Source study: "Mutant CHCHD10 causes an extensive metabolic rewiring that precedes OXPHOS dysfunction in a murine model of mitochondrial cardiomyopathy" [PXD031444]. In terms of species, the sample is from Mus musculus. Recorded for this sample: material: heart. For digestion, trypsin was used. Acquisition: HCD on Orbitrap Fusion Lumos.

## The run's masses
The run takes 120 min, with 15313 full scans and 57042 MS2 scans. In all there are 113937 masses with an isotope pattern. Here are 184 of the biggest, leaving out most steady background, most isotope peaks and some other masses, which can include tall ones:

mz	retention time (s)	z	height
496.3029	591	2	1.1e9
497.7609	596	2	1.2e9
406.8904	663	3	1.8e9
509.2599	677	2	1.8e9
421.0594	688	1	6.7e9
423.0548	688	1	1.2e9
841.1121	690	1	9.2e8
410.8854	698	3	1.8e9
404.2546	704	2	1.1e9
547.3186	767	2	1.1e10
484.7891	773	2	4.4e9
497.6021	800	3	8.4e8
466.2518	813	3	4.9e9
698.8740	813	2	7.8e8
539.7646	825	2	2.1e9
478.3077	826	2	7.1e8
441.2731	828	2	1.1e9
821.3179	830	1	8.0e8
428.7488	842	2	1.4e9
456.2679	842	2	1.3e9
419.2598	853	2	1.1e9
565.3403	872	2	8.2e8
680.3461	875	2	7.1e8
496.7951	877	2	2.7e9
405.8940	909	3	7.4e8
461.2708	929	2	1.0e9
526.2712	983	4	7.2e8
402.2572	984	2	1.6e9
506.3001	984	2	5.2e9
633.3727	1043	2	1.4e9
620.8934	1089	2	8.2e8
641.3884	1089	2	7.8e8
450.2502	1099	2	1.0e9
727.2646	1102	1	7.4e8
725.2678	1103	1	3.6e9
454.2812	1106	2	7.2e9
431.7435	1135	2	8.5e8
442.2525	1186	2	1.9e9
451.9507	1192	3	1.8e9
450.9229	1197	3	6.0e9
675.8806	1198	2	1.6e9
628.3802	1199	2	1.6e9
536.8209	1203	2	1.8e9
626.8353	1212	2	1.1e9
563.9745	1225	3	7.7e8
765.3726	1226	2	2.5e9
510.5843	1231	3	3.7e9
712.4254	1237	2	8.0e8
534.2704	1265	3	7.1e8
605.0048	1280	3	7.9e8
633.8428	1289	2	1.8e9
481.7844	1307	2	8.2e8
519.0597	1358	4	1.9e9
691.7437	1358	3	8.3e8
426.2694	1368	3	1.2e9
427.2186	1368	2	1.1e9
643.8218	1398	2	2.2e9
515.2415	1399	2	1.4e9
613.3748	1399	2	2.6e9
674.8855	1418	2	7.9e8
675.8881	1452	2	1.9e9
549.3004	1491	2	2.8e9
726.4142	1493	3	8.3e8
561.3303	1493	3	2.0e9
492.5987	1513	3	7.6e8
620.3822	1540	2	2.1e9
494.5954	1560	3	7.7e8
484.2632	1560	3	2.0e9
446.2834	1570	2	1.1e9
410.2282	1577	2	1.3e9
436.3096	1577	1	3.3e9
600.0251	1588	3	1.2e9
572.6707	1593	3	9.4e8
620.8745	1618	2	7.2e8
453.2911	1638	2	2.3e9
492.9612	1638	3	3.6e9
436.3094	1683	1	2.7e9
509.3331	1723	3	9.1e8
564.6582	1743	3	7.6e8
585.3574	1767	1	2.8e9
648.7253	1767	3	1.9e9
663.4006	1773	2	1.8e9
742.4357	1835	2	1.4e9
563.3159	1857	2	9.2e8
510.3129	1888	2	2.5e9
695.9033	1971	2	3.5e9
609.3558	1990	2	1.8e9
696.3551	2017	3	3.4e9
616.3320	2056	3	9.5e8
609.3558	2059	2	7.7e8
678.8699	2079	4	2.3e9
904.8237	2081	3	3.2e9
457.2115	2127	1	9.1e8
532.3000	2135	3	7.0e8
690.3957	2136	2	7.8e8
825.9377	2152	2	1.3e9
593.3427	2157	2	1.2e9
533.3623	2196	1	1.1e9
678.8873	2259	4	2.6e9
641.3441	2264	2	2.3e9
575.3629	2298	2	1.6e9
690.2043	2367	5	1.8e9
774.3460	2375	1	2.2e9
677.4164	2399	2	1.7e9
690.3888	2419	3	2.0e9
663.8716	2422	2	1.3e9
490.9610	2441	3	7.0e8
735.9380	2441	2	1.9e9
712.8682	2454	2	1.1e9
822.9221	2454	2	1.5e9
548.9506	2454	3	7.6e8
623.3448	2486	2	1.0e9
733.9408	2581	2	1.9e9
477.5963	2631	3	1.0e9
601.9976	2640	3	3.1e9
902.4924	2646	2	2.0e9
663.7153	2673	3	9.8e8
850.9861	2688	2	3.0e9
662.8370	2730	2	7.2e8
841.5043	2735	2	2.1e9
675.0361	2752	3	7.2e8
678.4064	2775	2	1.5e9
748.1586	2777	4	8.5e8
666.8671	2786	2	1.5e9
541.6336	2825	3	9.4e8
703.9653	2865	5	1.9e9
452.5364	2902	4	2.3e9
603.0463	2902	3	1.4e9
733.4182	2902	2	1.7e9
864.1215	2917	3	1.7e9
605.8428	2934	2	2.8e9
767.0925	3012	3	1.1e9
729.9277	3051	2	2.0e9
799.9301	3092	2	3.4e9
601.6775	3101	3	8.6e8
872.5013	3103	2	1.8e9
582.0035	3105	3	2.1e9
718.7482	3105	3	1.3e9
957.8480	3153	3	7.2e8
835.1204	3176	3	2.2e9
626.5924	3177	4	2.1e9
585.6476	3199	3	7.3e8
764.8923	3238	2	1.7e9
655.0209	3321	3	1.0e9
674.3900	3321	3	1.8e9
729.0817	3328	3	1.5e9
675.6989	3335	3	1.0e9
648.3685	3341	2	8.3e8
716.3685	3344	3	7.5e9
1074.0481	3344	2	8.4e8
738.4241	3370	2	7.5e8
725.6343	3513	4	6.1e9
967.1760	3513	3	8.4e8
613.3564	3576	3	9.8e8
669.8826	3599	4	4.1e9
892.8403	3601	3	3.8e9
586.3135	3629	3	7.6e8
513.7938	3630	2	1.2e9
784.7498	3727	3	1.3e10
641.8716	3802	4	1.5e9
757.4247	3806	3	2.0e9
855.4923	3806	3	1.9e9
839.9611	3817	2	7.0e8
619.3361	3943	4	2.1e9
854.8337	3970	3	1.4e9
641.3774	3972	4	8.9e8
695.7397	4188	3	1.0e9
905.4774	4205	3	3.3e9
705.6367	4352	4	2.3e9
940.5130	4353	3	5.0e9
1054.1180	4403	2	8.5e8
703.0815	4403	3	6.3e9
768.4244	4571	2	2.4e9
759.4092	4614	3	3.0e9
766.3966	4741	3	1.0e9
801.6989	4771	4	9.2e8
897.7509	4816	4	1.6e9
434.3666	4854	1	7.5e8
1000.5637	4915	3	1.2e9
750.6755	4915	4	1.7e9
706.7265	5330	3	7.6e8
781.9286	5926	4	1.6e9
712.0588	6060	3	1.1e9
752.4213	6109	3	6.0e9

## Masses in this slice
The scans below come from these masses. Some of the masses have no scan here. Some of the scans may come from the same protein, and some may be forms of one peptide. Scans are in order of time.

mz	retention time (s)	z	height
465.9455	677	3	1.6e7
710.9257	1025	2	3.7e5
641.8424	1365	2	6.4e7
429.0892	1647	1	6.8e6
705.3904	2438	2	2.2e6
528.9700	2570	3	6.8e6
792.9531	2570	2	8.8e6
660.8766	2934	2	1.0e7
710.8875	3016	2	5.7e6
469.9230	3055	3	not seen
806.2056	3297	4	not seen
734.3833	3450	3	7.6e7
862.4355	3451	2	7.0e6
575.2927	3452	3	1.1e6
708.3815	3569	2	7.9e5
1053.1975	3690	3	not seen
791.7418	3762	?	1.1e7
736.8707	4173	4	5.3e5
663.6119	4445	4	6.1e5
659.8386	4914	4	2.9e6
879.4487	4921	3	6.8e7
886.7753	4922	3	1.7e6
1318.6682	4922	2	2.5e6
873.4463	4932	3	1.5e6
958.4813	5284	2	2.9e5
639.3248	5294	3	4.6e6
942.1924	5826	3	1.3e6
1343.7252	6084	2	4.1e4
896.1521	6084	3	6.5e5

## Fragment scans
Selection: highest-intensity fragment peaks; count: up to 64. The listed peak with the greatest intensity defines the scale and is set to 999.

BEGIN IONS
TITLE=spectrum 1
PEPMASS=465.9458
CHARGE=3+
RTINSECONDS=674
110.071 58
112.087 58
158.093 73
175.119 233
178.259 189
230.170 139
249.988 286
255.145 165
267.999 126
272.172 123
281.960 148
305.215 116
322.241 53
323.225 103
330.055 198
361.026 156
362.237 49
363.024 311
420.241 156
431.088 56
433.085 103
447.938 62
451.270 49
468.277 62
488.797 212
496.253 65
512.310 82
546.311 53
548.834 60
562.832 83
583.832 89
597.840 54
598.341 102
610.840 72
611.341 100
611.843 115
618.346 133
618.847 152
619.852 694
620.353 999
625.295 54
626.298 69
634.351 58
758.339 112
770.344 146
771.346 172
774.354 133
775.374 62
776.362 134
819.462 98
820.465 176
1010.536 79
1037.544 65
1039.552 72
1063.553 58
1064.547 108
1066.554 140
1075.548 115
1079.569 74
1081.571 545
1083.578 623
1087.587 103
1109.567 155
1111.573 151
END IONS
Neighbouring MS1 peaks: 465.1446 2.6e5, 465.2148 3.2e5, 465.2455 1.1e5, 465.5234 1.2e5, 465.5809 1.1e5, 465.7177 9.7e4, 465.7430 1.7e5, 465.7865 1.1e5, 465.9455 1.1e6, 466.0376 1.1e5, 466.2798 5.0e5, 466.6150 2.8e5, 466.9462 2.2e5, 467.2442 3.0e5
Candidates: {"(+304.21)-DNK(+304.21)GTPR": "strong, 90%"}
Source protein: Hexokinase-1 (Hk1, P17710)
Identified fragments:
mz,ion
112.087,imm. R-17
158.093,y1-17
175.119,y1
255.145,y2-17
272.172,y2
305.215,whole tag
420.241,b1
488.797,y6^2
512.310,b4^2
562.832,b5^2

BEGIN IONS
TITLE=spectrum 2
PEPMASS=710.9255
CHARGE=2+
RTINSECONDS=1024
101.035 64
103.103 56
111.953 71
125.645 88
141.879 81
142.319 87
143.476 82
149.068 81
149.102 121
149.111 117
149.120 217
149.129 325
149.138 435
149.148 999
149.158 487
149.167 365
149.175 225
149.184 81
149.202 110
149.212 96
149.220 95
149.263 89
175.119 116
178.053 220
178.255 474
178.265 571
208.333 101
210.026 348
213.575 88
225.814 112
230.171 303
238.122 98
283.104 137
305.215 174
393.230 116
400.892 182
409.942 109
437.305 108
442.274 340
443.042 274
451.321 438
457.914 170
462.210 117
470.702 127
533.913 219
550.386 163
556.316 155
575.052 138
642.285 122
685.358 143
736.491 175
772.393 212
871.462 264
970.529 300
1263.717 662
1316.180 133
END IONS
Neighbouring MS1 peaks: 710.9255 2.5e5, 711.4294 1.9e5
Candidates: {"(+304.21)-HNESVVK(+304.21)": "very strong, 99%"}
Source protein: 26S proteasome non-ATPase regulatory subunit 14 (Psmd14, O35593)
Identified fragments:
mz,ion
305.215,whole tag
442.274,b1
451.321,y1
550.386,y2
556.316,b2
685.358,b3
736.491,y4
772.393,b4
871.462,b5
970.529,b6

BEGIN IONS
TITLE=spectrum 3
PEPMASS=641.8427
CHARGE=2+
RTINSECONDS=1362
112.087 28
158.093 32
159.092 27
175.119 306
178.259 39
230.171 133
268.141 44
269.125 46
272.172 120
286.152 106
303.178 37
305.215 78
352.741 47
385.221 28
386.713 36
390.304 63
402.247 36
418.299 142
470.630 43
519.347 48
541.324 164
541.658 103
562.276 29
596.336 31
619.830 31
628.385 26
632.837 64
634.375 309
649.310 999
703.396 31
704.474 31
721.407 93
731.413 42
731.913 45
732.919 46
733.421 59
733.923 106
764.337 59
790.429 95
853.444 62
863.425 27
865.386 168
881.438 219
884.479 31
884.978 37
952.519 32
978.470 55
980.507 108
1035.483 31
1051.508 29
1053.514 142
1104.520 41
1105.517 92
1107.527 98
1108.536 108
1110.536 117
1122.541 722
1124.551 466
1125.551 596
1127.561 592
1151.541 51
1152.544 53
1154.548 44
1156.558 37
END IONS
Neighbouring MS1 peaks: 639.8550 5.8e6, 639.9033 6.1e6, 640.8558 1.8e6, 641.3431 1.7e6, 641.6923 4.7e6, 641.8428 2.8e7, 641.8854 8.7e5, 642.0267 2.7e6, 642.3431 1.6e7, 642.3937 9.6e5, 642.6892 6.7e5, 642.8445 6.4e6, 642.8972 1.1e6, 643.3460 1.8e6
Candidates: {"(+304.21)-LTDSC(+57.02)VQR": "very strong, 99%"}
Source protein: Iron-sulfur cluster assembly 2 homolog, mitochondrial (Isca2, Q9DCB8)
Identified fragments:
mz,ion
112.087,imm. R-17
158.093,y1-17
175.119,y1
286.152,y2-17
303.178,y2
305.215,whole tag
385.221,y3-17
390.304,a1
402.247,y3
418.299,b1
519.347,b2
562.276,y4
632.837,p-18^2
634.375,b3
649.310,y5
703.396,b4-18
721.407,b4
764.337,y6
853.444,a5
863.425,b5-18
865.386,y7
881.438,b5
980.507,b6

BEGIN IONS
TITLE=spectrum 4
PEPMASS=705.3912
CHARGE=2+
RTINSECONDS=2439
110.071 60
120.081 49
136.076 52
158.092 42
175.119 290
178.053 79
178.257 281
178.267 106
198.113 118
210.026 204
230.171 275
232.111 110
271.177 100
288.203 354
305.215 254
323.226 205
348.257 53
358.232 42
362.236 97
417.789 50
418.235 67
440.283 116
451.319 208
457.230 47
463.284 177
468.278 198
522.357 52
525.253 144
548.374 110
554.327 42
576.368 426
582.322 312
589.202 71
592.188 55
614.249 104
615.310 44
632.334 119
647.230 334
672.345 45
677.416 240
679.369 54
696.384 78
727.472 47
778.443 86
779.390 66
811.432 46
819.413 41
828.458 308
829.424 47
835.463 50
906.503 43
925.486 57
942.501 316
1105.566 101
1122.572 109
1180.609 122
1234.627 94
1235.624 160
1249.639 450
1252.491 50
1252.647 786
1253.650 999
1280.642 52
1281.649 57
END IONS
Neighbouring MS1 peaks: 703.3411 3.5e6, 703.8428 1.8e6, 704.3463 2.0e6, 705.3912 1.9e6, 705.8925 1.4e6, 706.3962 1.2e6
Candidates: {"(+304.21)-YNPVGASELR": "very strong, 99%"}
Source protein: AMP deaminase 3 (Ampd3, O08739) (or a close relative)
Identified fragments:
mz,ion
136.076,imm. Y
158.092,y1-17
175.119,y1
271.177,y2-17
288.203,y2
305.215,whole tag
440.283,a1
468.278,b1
554.327,a2
582.322,b2
615.310,y6-17
632.334,y6
679.369,b3
696.384,p-18^2
778.443,b4
811.432,y8-17
828.458,y8
835.463,b5
906.503,b6
942.501,y9
1122.572,b8

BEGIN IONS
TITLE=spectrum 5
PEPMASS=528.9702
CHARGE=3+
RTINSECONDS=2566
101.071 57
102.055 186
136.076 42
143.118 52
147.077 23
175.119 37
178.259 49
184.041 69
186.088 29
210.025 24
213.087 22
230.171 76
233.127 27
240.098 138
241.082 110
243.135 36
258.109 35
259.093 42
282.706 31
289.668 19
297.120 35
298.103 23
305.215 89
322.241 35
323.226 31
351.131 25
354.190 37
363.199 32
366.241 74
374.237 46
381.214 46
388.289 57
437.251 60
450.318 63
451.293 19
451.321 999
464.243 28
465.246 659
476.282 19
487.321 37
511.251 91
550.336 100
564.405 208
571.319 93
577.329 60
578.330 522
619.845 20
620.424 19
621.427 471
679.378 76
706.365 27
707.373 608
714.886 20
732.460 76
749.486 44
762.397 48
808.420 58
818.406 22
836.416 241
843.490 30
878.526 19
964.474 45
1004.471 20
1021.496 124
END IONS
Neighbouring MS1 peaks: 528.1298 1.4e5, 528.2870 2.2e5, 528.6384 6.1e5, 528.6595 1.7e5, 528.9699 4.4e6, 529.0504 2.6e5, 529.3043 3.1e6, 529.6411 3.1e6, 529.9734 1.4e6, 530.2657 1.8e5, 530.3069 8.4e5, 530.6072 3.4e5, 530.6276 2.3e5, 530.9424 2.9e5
Candidates: {"(+304.21)-C(+57.02)LEEQGLK(+304.21)": "very strong, 99%"}
Source protein: CTP synthase 1 (Ctps1, P70698)
Identified fragments:
mz,ion
101.071,imm. Q
102.055,imm. E
186.088,int(QG)
240.098,int(EQ-18)
241.082,int(EE-18)
243.135,int(LE)
258.109,int(EQ)
259.093,int(EE)
282.706,y2^2
305.215,whole tag
437.251,a1
451.321,y1
465.246,b1
550.336,a2
564.405,y2
578.330,b2
621.427,y3
679.378,a3
707.373,b3
732.460,y4-17
749.486,y4
808.420,a4
818.406,b4-18
836.416,b4
878.526,y5
964.474,b5
1004.471,b6-17
1021.496,b6

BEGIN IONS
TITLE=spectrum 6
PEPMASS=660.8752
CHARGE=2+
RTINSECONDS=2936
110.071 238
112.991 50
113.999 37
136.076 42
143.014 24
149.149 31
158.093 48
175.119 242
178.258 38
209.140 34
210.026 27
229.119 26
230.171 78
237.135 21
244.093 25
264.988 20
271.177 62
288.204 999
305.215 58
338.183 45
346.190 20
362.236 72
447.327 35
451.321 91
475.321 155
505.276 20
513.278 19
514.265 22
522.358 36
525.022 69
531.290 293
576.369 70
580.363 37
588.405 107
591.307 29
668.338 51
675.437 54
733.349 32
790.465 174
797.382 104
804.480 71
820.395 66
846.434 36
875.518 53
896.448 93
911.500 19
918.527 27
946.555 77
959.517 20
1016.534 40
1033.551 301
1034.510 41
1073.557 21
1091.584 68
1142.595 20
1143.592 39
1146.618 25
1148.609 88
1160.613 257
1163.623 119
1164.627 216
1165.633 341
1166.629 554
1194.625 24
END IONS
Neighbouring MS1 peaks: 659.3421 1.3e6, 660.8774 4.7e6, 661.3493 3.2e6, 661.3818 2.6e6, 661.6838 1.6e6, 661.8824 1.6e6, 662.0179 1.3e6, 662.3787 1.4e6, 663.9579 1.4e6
Candidates: {"(+304.21)-GLLSDQDLR": "very strong, 99%"}
Source protein: DnaJ homolog subfamily C member 30, mitochondrial (Dnajc30, P59041)
Identified fragments:
mz,ion
158.093,y1-17
175.119,y1
229.119,int(DL)
244.093,int(DQ)
271.177,y2-17
288.204,y2
305.215,whole tag
362.236,b1
447.327,a2
475.321,b2
513.278,y4-18
514.265,y4-17
531.290,y4
588.405,b3
675.437,b4
733.349,y6
790.465,b5
846.434,y7
918.527,b6
959.517,y8
1033.551,b7

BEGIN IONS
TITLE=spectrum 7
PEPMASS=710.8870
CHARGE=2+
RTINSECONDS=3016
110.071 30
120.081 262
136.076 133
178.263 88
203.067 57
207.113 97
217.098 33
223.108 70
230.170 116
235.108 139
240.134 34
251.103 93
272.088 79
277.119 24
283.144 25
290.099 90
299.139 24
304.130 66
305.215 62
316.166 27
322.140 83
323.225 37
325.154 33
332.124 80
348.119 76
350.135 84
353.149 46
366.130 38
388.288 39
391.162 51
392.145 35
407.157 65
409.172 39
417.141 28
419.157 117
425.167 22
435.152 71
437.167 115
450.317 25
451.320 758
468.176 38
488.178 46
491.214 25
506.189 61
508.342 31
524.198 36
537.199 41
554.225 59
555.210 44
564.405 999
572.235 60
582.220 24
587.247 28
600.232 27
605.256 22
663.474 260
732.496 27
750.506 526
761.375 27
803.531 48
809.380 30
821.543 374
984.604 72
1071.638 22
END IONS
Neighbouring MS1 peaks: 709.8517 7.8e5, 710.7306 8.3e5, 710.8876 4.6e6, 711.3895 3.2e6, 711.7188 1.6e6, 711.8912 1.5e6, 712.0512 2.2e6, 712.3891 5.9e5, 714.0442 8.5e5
Candidates: {"FSDSYASVIK(+304.21)": "very strong, 99%"}
Source protein: CTP synthase 1 (Ctps1, P70698)
Identified fragments:
mz,ion
120.081,imm. F
136.076,imm. Y
203.067,int(SD)
207.113,a2
217.098,b2-18
223.108,int(SY-28)
235.108,b2
251.103,int(SY)
272.088,int(SDS-18)
290.099,int(SDS)
305.215,whole tag
322.140,a3
332.124,b3-18
348.119,int(DSY-18)
350.135,b3
366.130,int(DSY)
409.172,a4
419.157,b4-18
437.167,b4
451.320,y1
564.405,y2
572.235,a5
582.220,b5-18
600.232,b5
663.474,y3
732.496,y4-18
750.506,y4
803.531,y5-18
821.543,y5
984.604,y6
1071.638,y7

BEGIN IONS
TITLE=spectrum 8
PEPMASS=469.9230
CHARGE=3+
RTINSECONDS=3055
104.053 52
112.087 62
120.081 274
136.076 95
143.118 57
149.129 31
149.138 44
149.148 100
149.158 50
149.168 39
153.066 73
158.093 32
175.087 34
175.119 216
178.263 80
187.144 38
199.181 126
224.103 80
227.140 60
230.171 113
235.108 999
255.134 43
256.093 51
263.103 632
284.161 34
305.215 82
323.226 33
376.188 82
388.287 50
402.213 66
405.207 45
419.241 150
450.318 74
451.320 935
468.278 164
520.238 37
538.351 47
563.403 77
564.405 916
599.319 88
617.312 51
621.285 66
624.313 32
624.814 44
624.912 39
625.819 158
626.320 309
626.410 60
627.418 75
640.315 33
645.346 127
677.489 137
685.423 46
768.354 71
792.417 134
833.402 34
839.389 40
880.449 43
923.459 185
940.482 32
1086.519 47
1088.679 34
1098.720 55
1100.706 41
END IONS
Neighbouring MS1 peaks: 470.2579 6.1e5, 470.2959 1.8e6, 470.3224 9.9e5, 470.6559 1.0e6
Candidates: {"(+304.21)-YMFSRPFR": "very strong, 99%"}
Source protein: Large ribosomal subunit protein eL21 (Rpl21, O09167)
Identified fragments:
mz,ion
104.053,imm. M
112.087,imm. R-17
120.081,imm. F
136.076,imm. Y
158.093,y1-17
175.119,y1
305.215,whole tag
402.213,y3-17
419.241,y3
468.278,b1
599.319,b2
645.346,y5-17
792.417,y6-17
923.459,y7-17
940.482,y7

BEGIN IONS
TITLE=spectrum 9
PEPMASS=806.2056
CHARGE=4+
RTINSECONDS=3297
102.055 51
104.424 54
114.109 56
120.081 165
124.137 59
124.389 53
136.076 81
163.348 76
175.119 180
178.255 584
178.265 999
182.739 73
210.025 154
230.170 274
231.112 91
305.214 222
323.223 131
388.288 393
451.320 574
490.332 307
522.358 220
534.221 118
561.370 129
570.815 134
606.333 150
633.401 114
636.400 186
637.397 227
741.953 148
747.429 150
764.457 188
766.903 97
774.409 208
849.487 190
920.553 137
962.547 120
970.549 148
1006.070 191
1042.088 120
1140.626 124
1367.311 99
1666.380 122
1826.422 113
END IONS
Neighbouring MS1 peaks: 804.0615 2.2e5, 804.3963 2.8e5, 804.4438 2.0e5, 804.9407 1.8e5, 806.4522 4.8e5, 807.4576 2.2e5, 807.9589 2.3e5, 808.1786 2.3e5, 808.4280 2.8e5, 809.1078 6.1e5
Candidates: {"GK(+304.21)FTTSDVAAIETDK(+304.21)EGVQNAK(+304.21)": "very strong, 99%"}
Source protein: Hexokinase-1 (Hk1, P17710)
Identified fragments:
mz,ion
102.055,imm. E
120.081,imm. F
305.214,whole tag
451.320,y1
490.332,b2
522.358,y2
570.815,b8^2
606.333,b9^2
636.400,y3
637.397,b3
747.429,y4-17
764.457,y4
849.487,y10^2
920.553,y6
970.549,y12^2
1006.070,y13^2
1140.626,b8

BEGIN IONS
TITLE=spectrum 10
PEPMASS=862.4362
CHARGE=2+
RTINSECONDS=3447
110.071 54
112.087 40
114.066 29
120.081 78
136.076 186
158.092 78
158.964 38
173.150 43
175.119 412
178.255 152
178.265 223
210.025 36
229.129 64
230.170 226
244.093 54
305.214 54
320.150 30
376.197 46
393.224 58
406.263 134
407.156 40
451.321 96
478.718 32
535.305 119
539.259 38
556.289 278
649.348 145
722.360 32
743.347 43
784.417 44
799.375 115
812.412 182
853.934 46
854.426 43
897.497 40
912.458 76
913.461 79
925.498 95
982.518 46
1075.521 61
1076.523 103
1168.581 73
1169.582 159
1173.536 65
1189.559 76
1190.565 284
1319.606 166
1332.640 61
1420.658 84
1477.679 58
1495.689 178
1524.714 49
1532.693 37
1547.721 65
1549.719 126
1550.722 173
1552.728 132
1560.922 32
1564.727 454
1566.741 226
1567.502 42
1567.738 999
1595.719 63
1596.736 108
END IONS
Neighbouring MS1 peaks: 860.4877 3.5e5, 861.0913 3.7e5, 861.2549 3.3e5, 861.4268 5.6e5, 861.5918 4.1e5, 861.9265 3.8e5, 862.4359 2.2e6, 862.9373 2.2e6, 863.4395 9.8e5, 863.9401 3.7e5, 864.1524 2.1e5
Candidates: {"(+304.21)-TENYLGGEYFAR": "very strong, 99%"}
Source protein: AMP deaminase 3 (Ampd3, O08739)
Identified fragments:
mz,ion
112.087,imm. R-17
120.081,imm. F
136.076,imm. Y
158.092,y1-17
175.119,y1
229.129,y2-17
244.093,int(GGE)
305.214,whole tag
376.197,y3-17
393.224,y3
406.263,b1
407.156,int(ENY)
535.305,b2
539.259,y4-17
556.289,y4
649.348,b3
784.417,a4
799.375,y7
812.412,b4
897.497,a5
912.458,y8
913.461,y8 M+1
925.498,b5
982.518,b6
1075.521,y9
1168.581,b8
1189.559,y10

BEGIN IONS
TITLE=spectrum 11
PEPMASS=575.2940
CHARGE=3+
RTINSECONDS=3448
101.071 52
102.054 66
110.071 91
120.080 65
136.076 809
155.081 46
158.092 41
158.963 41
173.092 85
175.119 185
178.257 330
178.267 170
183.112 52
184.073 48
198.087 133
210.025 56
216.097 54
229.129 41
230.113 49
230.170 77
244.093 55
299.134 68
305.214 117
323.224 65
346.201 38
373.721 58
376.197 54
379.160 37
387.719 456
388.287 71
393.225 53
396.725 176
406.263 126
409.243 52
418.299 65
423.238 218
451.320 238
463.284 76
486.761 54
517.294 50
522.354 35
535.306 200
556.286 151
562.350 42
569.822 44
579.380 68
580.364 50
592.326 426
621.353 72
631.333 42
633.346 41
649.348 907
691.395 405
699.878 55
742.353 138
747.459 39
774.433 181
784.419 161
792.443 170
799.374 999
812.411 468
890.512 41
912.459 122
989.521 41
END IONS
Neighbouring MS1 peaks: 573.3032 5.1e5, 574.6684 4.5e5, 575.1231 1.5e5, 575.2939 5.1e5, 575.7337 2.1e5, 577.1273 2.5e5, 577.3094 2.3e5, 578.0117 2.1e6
Same neutral mass as scan 10, in a different charge state and at about the same time. The peaks in common include scan 10's b2, b3, b4, y1, y3, y4, y7 and y8.
Candidates: {"(+304.21)-TENYLGGEYFAR": "very strong, 99%"}
Source protein: AMP deaminase 3 (Ampd3, O08739)
Identified fragments:
mz,ion
102.054,imm. E
120.080,imm. F
136.076,imm. Y
158.092,y1-17
175.119,y1
216.097,int(EN-28)
229.129,y2-17
244.093,int(EN)
305.214,whole tag
376.197,y3-17
393.225,y3
406.263,b1
517.294,b2-18
535.306,b2
556.286,y4
621.353,a3
631.333,b3-18
649.348,b3
742.353,y6
784.419,a4
799.374,y7
812.411,b4
912.459,y8

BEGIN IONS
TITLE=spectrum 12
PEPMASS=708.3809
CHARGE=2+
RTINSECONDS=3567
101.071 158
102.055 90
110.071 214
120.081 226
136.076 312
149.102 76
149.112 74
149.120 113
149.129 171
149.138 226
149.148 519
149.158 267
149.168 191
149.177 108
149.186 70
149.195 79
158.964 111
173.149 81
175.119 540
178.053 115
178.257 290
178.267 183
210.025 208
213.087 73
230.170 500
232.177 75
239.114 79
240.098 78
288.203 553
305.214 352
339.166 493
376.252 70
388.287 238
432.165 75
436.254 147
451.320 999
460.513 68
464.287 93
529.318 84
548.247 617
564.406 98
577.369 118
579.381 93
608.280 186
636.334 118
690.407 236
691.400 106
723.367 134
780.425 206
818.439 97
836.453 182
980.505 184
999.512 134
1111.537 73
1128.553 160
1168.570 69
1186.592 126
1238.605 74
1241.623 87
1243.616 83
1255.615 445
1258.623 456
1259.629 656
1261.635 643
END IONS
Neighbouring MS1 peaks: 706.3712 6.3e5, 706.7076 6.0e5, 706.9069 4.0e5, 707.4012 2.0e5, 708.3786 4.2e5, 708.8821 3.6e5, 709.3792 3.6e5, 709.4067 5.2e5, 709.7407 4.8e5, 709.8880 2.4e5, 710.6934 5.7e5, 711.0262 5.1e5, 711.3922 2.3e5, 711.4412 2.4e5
Candidates: {"(+304.21)-MAESLYEIR": "very strong, 99%"}
Source protein: Transmembrane 9 superfamily member 1 (Tm9sf1, Q9DBU0)
Identified fragments:
mz,ion
102.055,imm. E
136.076,imm. Y
175.119,y1
288.203,y2
305.214,whole tag
436.254,b1
636.334,b3
723.367,b4
780.425,y6
818.439,b5-18
836.453,b5
980.505,y8
999.512,b6
1128.553,b7

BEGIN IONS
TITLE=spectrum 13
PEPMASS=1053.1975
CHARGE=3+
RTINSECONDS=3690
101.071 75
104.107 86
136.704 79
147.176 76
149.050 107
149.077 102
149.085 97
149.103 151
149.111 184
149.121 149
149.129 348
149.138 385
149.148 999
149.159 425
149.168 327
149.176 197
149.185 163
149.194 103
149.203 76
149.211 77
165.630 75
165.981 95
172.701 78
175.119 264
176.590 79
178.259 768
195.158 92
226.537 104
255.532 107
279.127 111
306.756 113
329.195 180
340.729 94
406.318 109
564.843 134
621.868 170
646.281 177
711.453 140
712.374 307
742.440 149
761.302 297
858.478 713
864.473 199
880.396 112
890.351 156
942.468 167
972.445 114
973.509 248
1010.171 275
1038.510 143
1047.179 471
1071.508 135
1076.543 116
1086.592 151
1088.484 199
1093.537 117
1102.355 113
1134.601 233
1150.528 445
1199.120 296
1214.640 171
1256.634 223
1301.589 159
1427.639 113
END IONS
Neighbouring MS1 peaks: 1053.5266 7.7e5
Candidates: {"(+304.21)-ARPVWITNLQEDETEETEGPQTPGR": "strong, 90%"}
Source protein: WD repeat-containing protein 53 (Wdr53, Q9DB94)
Identified fragments:
mz,ion
101.071,imm. Q
175.119,y1
329.195,y3
564.843,b7^2
621.868,b8^2
711.453,b4-17
712.374,y7
742.440,b10^2
864.473,b12^2
942.468,y9
1071.508,y10
1301.589,y12

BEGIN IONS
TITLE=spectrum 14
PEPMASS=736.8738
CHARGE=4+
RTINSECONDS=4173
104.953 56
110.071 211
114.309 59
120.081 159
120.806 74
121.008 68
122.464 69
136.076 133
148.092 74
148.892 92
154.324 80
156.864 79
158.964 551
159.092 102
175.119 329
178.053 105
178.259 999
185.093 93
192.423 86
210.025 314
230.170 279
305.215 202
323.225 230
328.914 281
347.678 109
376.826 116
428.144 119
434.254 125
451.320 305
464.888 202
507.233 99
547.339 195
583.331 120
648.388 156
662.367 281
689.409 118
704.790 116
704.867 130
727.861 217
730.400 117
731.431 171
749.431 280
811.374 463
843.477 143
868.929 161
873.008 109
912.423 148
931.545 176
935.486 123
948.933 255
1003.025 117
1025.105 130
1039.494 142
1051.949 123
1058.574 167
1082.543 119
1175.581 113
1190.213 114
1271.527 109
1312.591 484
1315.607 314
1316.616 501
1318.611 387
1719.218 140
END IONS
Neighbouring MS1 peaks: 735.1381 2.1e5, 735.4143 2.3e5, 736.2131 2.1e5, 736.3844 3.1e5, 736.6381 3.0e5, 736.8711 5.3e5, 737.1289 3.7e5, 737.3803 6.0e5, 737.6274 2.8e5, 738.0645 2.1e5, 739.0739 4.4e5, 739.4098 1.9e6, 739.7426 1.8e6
Candidates: {"(+304.21)-LETTLSVC(+57.02)AEEPDHSQLFTHLGR": "strong, 90%"}
Source protein: TNFAIP3-interacting protein 1 (Tnip1, Q9WUU8)
Identified fragments:
mz,ion
110.071,imm. H
120.081,imm. F
175.119,y1
305.215,whole tag
547.339,b2
583.331,y5
648.388,b3
730.400,y6
731.431,b4-18
749.431,b4
843.477,y7
868.929,y15^2
931.545,b6-18
948.933,y16^2
1058.574,y9

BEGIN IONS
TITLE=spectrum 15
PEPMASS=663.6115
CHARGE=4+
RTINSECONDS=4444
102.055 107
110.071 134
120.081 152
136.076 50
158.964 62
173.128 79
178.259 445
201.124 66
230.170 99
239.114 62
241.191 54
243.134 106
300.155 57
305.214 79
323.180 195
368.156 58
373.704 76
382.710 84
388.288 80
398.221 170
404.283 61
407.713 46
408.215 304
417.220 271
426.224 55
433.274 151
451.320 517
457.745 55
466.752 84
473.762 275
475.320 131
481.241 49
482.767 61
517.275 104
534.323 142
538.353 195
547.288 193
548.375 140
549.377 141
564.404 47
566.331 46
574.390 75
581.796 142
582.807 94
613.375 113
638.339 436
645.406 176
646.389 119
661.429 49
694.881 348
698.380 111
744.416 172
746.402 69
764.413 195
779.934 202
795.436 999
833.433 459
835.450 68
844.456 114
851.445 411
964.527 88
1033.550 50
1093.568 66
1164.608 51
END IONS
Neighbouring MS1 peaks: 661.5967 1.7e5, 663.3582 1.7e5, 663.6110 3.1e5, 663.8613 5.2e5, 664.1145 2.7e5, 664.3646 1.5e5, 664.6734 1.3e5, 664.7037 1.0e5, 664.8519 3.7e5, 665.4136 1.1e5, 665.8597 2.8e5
Candidates: {"(+304.21)-QTETSLEAVLLETHPC(+57.02)SK(+304.21)": "very strong, 99%"}
Source protein: Proteasome assembly chaperone 1 (Psmg1, Q9JK23)
Identified fragments:
mz,ion
102.055,imm. E
110.071,imm. H
173.128,int(SL-28)
201.124,int(SL)
239.114,int(TH)
243.134,int(LE)
300.155,int(EAV)
305.214,whole tag
368.156,int(ETH)
398.221,y4^2
433.274,b1
451.320,y1
457.745,y5-18^2
466.752,y5^2
481.241,int(LETH)
517.275,y6^2
534.323,b2
538.353,y2
581.796,y7^2
638.339,y8^2
694.881,y9^2
698.380,y3
744.416,y10^2
746.402,b4-18
764.413,b4
779.934,y11^2
795.436,y4
833.433,b5-18
835.450,y12-18^2
844.456,y12^2
851.445,b5
964.527,b6
1033.550,y6
1093.568,b7
1164.608,b8

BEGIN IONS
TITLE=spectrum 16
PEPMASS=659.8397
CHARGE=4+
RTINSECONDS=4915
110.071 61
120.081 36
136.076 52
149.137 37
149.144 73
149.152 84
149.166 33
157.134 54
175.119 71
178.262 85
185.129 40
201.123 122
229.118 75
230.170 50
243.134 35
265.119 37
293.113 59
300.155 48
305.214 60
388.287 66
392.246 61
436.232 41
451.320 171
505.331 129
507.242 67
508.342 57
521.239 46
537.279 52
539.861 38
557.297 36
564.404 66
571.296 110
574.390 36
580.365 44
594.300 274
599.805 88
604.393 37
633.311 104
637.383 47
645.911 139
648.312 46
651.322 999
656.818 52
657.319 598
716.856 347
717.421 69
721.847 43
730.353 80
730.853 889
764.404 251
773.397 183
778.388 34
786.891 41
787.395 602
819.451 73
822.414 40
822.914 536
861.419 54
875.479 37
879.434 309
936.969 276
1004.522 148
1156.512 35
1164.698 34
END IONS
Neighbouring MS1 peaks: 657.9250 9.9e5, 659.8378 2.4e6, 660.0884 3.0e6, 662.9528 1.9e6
Candidates: {"(+304.21)-SIPDGTEHGDFLALDLGGTNFR": "very strong, 99%"}
Source protein: Hexokinase-1 (Hk1, P17710)
Identified fragments:
mz,ion
110.071,imm. H
120.081,imm. F
157.134,int(LA-28)
175.119,y1
185.129,int(LA)
201.123,int(LD-28)
229.118,int(LD)
300.155,int(ALD)
305.214,whole tag
392.246,b1
436.232,y3
505.331,b2
537.279,y4
571.296,b8^2
574.390,a3
594.300,y5
599.805,b9^2
633.311,y6-18
648.312,b10-18^2
651.322,y6
657.319,b10^2
721.847,b11-18^2
730.853,b11^2
764.404,y7
778.388,b12-18^2
787.395,b12^2
822.914,b13^2
861.419,y8-18
875.479,b6
879.434,y8
936.969,b15^2
1004.522,b7

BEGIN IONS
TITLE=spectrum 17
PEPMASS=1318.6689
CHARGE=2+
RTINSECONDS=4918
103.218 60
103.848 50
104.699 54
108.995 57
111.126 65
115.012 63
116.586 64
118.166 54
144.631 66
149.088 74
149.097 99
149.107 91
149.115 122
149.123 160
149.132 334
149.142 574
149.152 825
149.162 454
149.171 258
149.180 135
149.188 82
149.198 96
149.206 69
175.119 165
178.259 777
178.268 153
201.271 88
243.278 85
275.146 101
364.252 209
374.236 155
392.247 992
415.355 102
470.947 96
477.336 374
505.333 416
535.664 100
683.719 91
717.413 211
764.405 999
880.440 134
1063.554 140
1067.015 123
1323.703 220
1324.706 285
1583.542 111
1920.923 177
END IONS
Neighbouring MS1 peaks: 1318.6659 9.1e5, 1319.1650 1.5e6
The same neutral mass as scan 16, at another charge and at about the same time. The peaks in common include that scan's b1, b2, y1 and y7.
Candidates: {"(+304.21)-SIPDGTEHGDFLALDLGGTNFR": "strong, 90%"}
Source protein: Hexokinase-1 (Hk1, P17710)
Identified fragments:
mz,ion
175.119,y1
364.252,a1
392.247,b1
477.336,a2
505.333,b2
717.413,b4
764.405,y7
1063.554,y10
1323.703,y12
1324.706,y12 M+1

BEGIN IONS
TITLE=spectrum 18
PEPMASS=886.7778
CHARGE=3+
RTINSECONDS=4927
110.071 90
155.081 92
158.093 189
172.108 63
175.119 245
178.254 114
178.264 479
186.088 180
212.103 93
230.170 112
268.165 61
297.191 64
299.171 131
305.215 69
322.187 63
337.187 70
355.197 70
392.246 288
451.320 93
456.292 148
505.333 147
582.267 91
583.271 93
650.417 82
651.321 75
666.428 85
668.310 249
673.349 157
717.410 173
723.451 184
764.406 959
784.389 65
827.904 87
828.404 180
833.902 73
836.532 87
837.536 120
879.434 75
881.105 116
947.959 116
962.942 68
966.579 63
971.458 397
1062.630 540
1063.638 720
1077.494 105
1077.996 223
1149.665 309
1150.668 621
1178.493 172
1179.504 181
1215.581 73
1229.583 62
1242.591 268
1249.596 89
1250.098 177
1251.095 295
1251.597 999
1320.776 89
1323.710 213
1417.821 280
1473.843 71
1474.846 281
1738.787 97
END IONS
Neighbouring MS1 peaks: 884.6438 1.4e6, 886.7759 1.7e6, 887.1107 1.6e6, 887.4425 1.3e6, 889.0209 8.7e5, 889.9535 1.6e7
Against scan 16, the neutral mass is about 21.98 Da heavier. Shared peaks include that scan's b1, b2, y1, y6, y7 and y8. Moved by the same mass, divided by the ion's charge: that scan's b10^2 to 668.310, b13^2 to 833.902, b15^2 to 947.959.
Candidates: {"(+304.21)-SIPDGTEHGDFLALDLGGTNFR with a sodium ion in place of a proton (+21.982 Da) (unlocalised)": "strong, 90%"}
Source protein: Hexokinase-1 (Hk1, P17710)
Identified fragments:
mz,ion
110.071,imm. H
158.093,y1-17
175.119,y1
305.215,whole tag
322.187,y2
392.246,b1
505.333,b2
651.321,y6
668.310,b10^2
717.410,b4
764.406,y7
827.904,y15^2
833.902,b13^2
879.434,y8
881.105,p-17^3
947.959,b15^2
962.942,y18-17^2
971.458,y18^2
1077.494,y20^2
1077.996,y20^2 M+1
1242.591,b21^2
1323.710,y12

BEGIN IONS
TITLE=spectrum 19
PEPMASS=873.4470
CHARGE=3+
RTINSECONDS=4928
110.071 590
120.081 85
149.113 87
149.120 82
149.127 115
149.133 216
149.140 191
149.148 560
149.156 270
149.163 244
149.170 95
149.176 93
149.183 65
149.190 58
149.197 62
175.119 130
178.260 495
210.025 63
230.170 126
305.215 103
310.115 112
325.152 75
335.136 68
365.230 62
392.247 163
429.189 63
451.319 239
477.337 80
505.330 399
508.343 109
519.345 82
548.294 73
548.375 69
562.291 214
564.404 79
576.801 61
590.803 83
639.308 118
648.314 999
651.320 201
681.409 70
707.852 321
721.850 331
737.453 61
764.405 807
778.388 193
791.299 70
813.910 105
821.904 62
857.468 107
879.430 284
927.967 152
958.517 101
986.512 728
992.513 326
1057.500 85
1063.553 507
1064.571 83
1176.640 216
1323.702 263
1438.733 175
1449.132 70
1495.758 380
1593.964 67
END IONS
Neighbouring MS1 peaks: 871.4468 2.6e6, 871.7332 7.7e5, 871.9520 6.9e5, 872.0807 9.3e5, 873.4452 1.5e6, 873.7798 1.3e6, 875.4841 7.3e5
Candidates: {"(+304.21)-SIPD(-18.01)GTEHGDFLALDLGGTNFR": "weak, 50%", "(+304.21)-SIPDGT(-18.01)EHGDFLALDLGGTNFR": "very weak, 25%", "(+304.21)-SIPDGTE(-18.01)HGDFLALDLGGTNFR": "very weak, 15%"}
The doubt is over which residue is modified.
Source protein: Hexokinase-1 (Hk1, P17710)
Identified fragments for the first candidate:
mz,ion
110.071,imm. H
120.081,imm. F
175.119,y1
305.215,whole tag
310.115,int(HGD)
392.247,b1
477.337,a2
505.330,b2
562.291,b8^2
590.803,b9^2
639.308,b10-18^2
648.314,b10^2
651.320,y6
721.850,b11^2
764.405,y7
778.388,b12^2
813.910,b13^2
857.468,b6
879.430,y8
927.967,b15^2
958.517,a7
986.512,b7
992.513,y9
1057.500,y20^2
1063.553,y10
1176.640,y11
1323.702,y12
1438.733,y13
1495.758,y14

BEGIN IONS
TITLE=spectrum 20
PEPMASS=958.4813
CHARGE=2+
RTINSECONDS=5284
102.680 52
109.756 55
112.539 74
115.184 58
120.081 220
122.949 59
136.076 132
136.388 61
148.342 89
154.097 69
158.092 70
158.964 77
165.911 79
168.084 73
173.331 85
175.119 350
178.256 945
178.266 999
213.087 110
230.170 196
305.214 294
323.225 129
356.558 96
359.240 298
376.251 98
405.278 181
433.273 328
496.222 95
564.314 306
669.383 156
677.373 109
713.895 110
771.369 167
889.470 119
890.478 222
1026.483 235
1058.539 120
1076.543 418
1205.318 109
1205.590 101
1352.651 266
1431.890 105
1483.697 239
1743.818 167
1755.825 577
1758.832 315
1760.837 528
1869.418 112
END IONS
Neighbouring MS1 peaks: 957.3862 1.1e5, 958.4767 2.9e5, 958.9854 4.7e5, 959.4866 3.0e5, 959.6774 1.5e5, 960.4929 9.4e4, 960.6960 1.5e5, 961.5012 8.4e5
Candidates: {"(+304.21)-QMFEGEMASLEALR": "very strong, 99%"}
Source protein: Fructosamine-3-kinase (Fn3k, Q9ER35)
Identified fragments:
mz,ion
120.081,imm. F
158.092,y1-17
175.119,y1
305.214,whole tag
359.240,y3
405.278,a1
433.273,b1
564.314,b2
890.478,y8
1026.483,b6
1058.539,y10-18
1076.543,y10
1205.590,y11
1352.651,y12
1483.697,y13

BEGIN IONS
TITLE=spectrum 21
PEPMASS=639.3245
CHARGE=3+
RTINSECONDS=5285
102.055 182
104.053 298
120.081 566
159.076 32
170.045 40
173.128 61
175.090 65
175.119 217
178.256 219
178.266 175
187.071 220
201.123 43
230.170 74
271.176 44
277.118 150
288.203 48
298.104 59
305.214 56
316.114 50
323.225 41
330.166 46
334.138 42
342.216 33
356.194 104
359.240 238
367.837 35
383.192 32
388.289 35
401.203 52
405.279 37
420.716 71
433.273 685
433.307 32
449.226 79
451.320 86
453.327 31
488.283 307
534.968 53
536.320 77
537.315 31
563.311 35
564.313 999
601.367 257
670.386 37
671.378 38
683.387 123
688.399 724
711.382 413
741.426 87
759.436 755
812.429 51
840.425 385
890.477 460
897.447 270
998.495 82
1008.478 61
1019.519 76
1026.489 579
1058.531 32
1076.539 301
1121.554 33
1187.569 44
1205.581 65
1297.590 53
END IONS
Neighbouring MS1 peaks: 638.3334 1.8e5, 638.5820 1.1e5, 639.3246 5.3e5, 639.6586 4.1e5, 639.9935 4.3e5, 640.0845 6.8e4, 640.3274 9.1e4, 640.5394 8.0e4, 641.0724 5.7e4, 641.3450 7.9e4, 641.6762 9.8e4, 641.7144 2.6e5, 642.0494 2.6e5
Same neutral mass as scan 20, at another charge and at about the same time. Recurring here: that scan's b1, b2, b6, y1, y3, y8, y10 and y11.
Candidates: {"(+304.21)-QMFEGEMASLEALR": "very strong, 99%"}
Source protein: Fructosamine-3-kinase (Fn3k, Q9ER35)
Identified fragments:
mz,ion
102.055,imm. E
104.053,imm. M
120.081,imm. F
159.076,int(AS)
173.128,int(SL-28)
175.119,y1
187.071,int(EG)
201.123,int(SL)
271.176,y2-17
277.118,int(FE)
288.203,y2
298.104,int(EGE-18)
305.214,whole tag
316.114,int(EGE)
330.166,int(SLE)
334.138,int(FEG)
342.216,y3-17
359.240,y3
401.203,int(ASLE)
405.279,a1
433.273,b1
488.283,y4
536.320,a2
564.313,b2
601.367,y5
670.386,y6-18
671.378,y6-17
683.387,a3
688.399,y6
711.382,b3
741.426,y7-18
759.436,y7
812.429,a4
840.425,b4
890.477,y8
897.447,b5
998.495,a6
1008.478,b6-18
1019.519,y9
1026.489,b6
1058.531,y10-18
1076.539,y10
1187.569,y11-18
1205.581,y11
1297.590,b9-18

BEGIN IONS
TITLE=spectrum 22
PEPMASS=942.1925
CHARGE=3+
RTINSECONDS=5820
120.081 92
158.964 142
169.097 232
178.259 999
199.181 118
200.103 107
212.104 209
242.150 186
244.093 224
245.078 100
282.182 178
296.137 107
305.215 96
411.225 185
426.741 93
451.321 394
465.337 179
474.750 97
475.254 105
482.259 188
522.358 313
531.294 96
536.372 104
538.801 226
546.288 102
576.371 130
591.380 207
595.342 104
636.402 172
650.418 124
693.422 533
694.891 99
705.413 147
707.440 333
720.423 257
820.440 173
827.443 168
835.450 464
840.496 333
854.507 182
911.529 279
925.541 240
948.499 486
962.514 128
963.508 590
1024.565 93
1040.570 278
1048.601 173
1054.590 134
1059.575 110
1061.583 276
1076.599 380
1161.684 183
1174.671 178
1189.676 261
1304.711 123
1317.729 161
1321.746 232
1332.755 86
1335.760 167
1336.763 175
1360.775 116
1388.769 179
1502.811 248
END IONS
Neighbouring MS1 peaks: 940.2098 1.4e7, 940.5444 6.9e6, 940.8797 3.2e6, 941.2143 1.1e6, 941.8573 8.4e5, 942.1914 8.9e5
Candidates: unidentified

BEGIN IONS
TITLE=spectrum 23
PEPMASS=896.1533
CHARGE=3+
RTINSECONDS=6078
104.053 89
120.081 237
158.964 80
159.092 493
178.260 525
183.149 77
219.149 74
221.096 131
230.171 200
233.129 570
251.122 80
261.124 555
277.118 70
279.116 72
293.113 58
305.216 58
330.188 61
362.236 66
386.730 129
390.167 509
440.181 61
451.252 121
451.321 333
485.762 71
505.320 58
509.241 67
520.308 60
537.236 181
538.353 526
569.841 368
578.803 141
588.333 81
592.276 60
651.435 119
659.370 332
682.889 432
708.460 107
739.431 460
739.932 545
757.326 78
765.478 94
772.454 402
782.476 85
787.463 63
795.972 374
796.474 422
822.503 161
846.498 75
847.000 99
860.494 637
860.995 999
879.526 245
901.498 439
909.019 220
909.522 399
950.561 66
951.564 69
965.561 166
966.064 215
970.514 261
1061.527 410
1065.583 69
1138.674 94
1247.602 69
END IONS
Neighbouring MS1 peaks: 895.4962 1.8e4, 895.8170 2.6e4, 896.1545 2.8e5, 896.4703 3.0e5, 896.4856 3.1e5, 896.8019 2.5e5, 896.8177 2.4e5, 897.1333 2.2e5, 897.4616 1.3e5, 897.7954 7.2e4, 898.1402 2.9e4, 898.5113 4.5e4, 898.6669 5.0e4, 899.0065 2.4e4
Candidates: {"(+304.21)-TNGK(+304.21)EPELLEPIPYEFMA": "very strong, 99%"}
Source protein: Large ribosomal subunit protein eL21 (Rpl21, O09167)
Identified fragments:
mz,ion
104.053,imm. M
120.081,imm. F
221.096,y2
305.216,whole tag
390.167,int(PYE)
440.181,int(YEF)
505.320,b4^2
520.308,b2
537.236,int(PYEF)
569.841,b5^2
682.889,b7^2
739.431,b8^2
739.932,b8^2 M+1
757.326,y6
787.463,b9-17^2
795.972,b9^2
796.474,b9^2 M+1
860.494,b10^2
860.995,b10^2 M+1
909.019,b11^2
909.522,b11^2 M+1
965.561,b12^2
966.064,b12^2 M+1
1138.674,b5

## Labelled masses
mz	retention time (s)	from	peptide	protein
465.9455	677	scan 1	(+304.21)-DNK(+304.21)GTPR	Hk1
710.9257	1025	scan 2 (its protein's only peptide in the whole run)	(+304.21)-HNESVVK(+304.21)	Psmd14 (rests on one peptide)
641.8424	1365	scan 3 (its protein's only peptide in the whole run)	(+304.21)-LTDSC(+57.02)VQR	Isca2 (rests on one peptide)
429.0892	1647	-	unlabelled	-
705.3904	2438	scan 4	(+304.21)-YNPVGASELR	Ampd3 (or a close relative)
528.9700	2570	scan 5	(+304.21)-C(+57.02)LEEQGLK(+304.21)	Ctps1
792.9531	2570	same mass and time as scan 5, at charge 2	(+304.21)-C(+57.02)LEEQGLK(+304.21)	Ctps1
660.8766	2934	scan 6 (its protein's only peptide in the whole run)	(+304.21)-GLLSDQDLR	Dnajc30 (rests on one peptide)
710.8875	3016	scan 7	FSDSYASVIK(+304.21)	Ctps1
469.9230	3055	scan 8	(+304.21)-YMFSRPFR	Rpl21
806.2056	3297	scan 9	GK(+304.21)FTTSDVAAIETDK(+304.21)EGVQNAK(+304.21)	Hk1
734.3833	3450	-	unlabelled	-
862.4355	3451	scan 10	(+304.21)-TENYLGGEYFAR	Ampd3
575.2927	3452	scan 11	(+304.21)-TENYLGGEYFAR	Ampd3
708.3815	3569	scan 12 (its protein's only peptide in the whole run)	(+304.21)-MAESLYEIR	Tm9sf1 (rests on one peptide)
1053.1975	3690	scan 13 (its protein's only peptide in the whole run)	(+304.21)-ARPVWITNLQEDETEETEGPQTPGR	Wdr53 (rests on one peptide)
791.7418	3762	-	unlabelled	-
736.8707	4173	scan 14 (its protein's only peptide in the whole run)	(+304.21)-LETTLSVC(+57.02)AEEPDHSQLFTHLGR	Tnip1 (rests on one peptide)
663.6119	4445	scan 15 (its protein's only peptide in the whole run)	(+304.21)-QTETSLEAVLLETHPC(+57.02)SK(+304.21)	Psmg1 (rests on one peptide)
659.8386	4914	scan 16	(+304.21)-SIPDGTEHGDFLALDLGGTNFR	Hk1
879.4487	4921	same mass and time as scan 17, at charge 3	(+304.21)-SIPDGTEHGDFLALDLGGTNFR	Hk1
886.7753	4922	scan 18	(+304.21)-SIPDGTEHGDFLALDLGGTNFR with a sodium ion in place of a proton (+21.982 Da); the site is not settled	Hk1
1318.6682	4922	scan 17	(+304.21)-SIPDGTEHGDFLALDLGGTNFR	Hk1
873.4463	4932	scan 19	(+304.21)-SIPD(-18.01)GTEHGDFLALDLGGTNFR (site uncertain)	Hk1
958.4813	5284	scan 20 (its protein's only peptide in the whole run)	(+304.21)-QMFEGEMASLEALR	Fn3k (rests on one peptide)
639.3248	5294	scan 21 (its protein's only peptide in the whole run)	(+304.21)-QMFEGEMASLEALR	Fn3k (rests on one peptide)
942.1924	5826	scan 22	unlabelled	-
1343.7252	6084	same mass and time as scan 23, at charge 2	(+304.21)-TNGK(+304.21)EPELLEPIPYEFMA	Rpl21
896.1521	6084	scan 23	(+304.21)-TNGK(+304.21)EPELLEPIPYEFMA	Rpl21

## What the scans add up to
- Scans 1, 9, 16, 17, 18 and 19: 3 peptides of Hexokinase-1 (Hk1, P17710). These scans cover residues 388-409, 455-461 and 574-595 of its 974 residues.
- Scans 4, 10 and 11: 2 peptides of AMP deaminase 3 (Ampd3, O08739). These scans cover residues 392-401 and 407-418 of its 766 residues. 1 of the peptides could also come from a close relative.
- Scans 5 and 7: 2 peptides of CTP synthase 1 (Ctps1, P70698). These scans cover residues 310-319 and 491-498 of its 591 residues.
- Scans 8 and 23: 2 peptides of Large ribosomal subunit protein eL21 (Rpl21, O09167). These scans cover residues 13-20 and 143-160 of its 160 residues.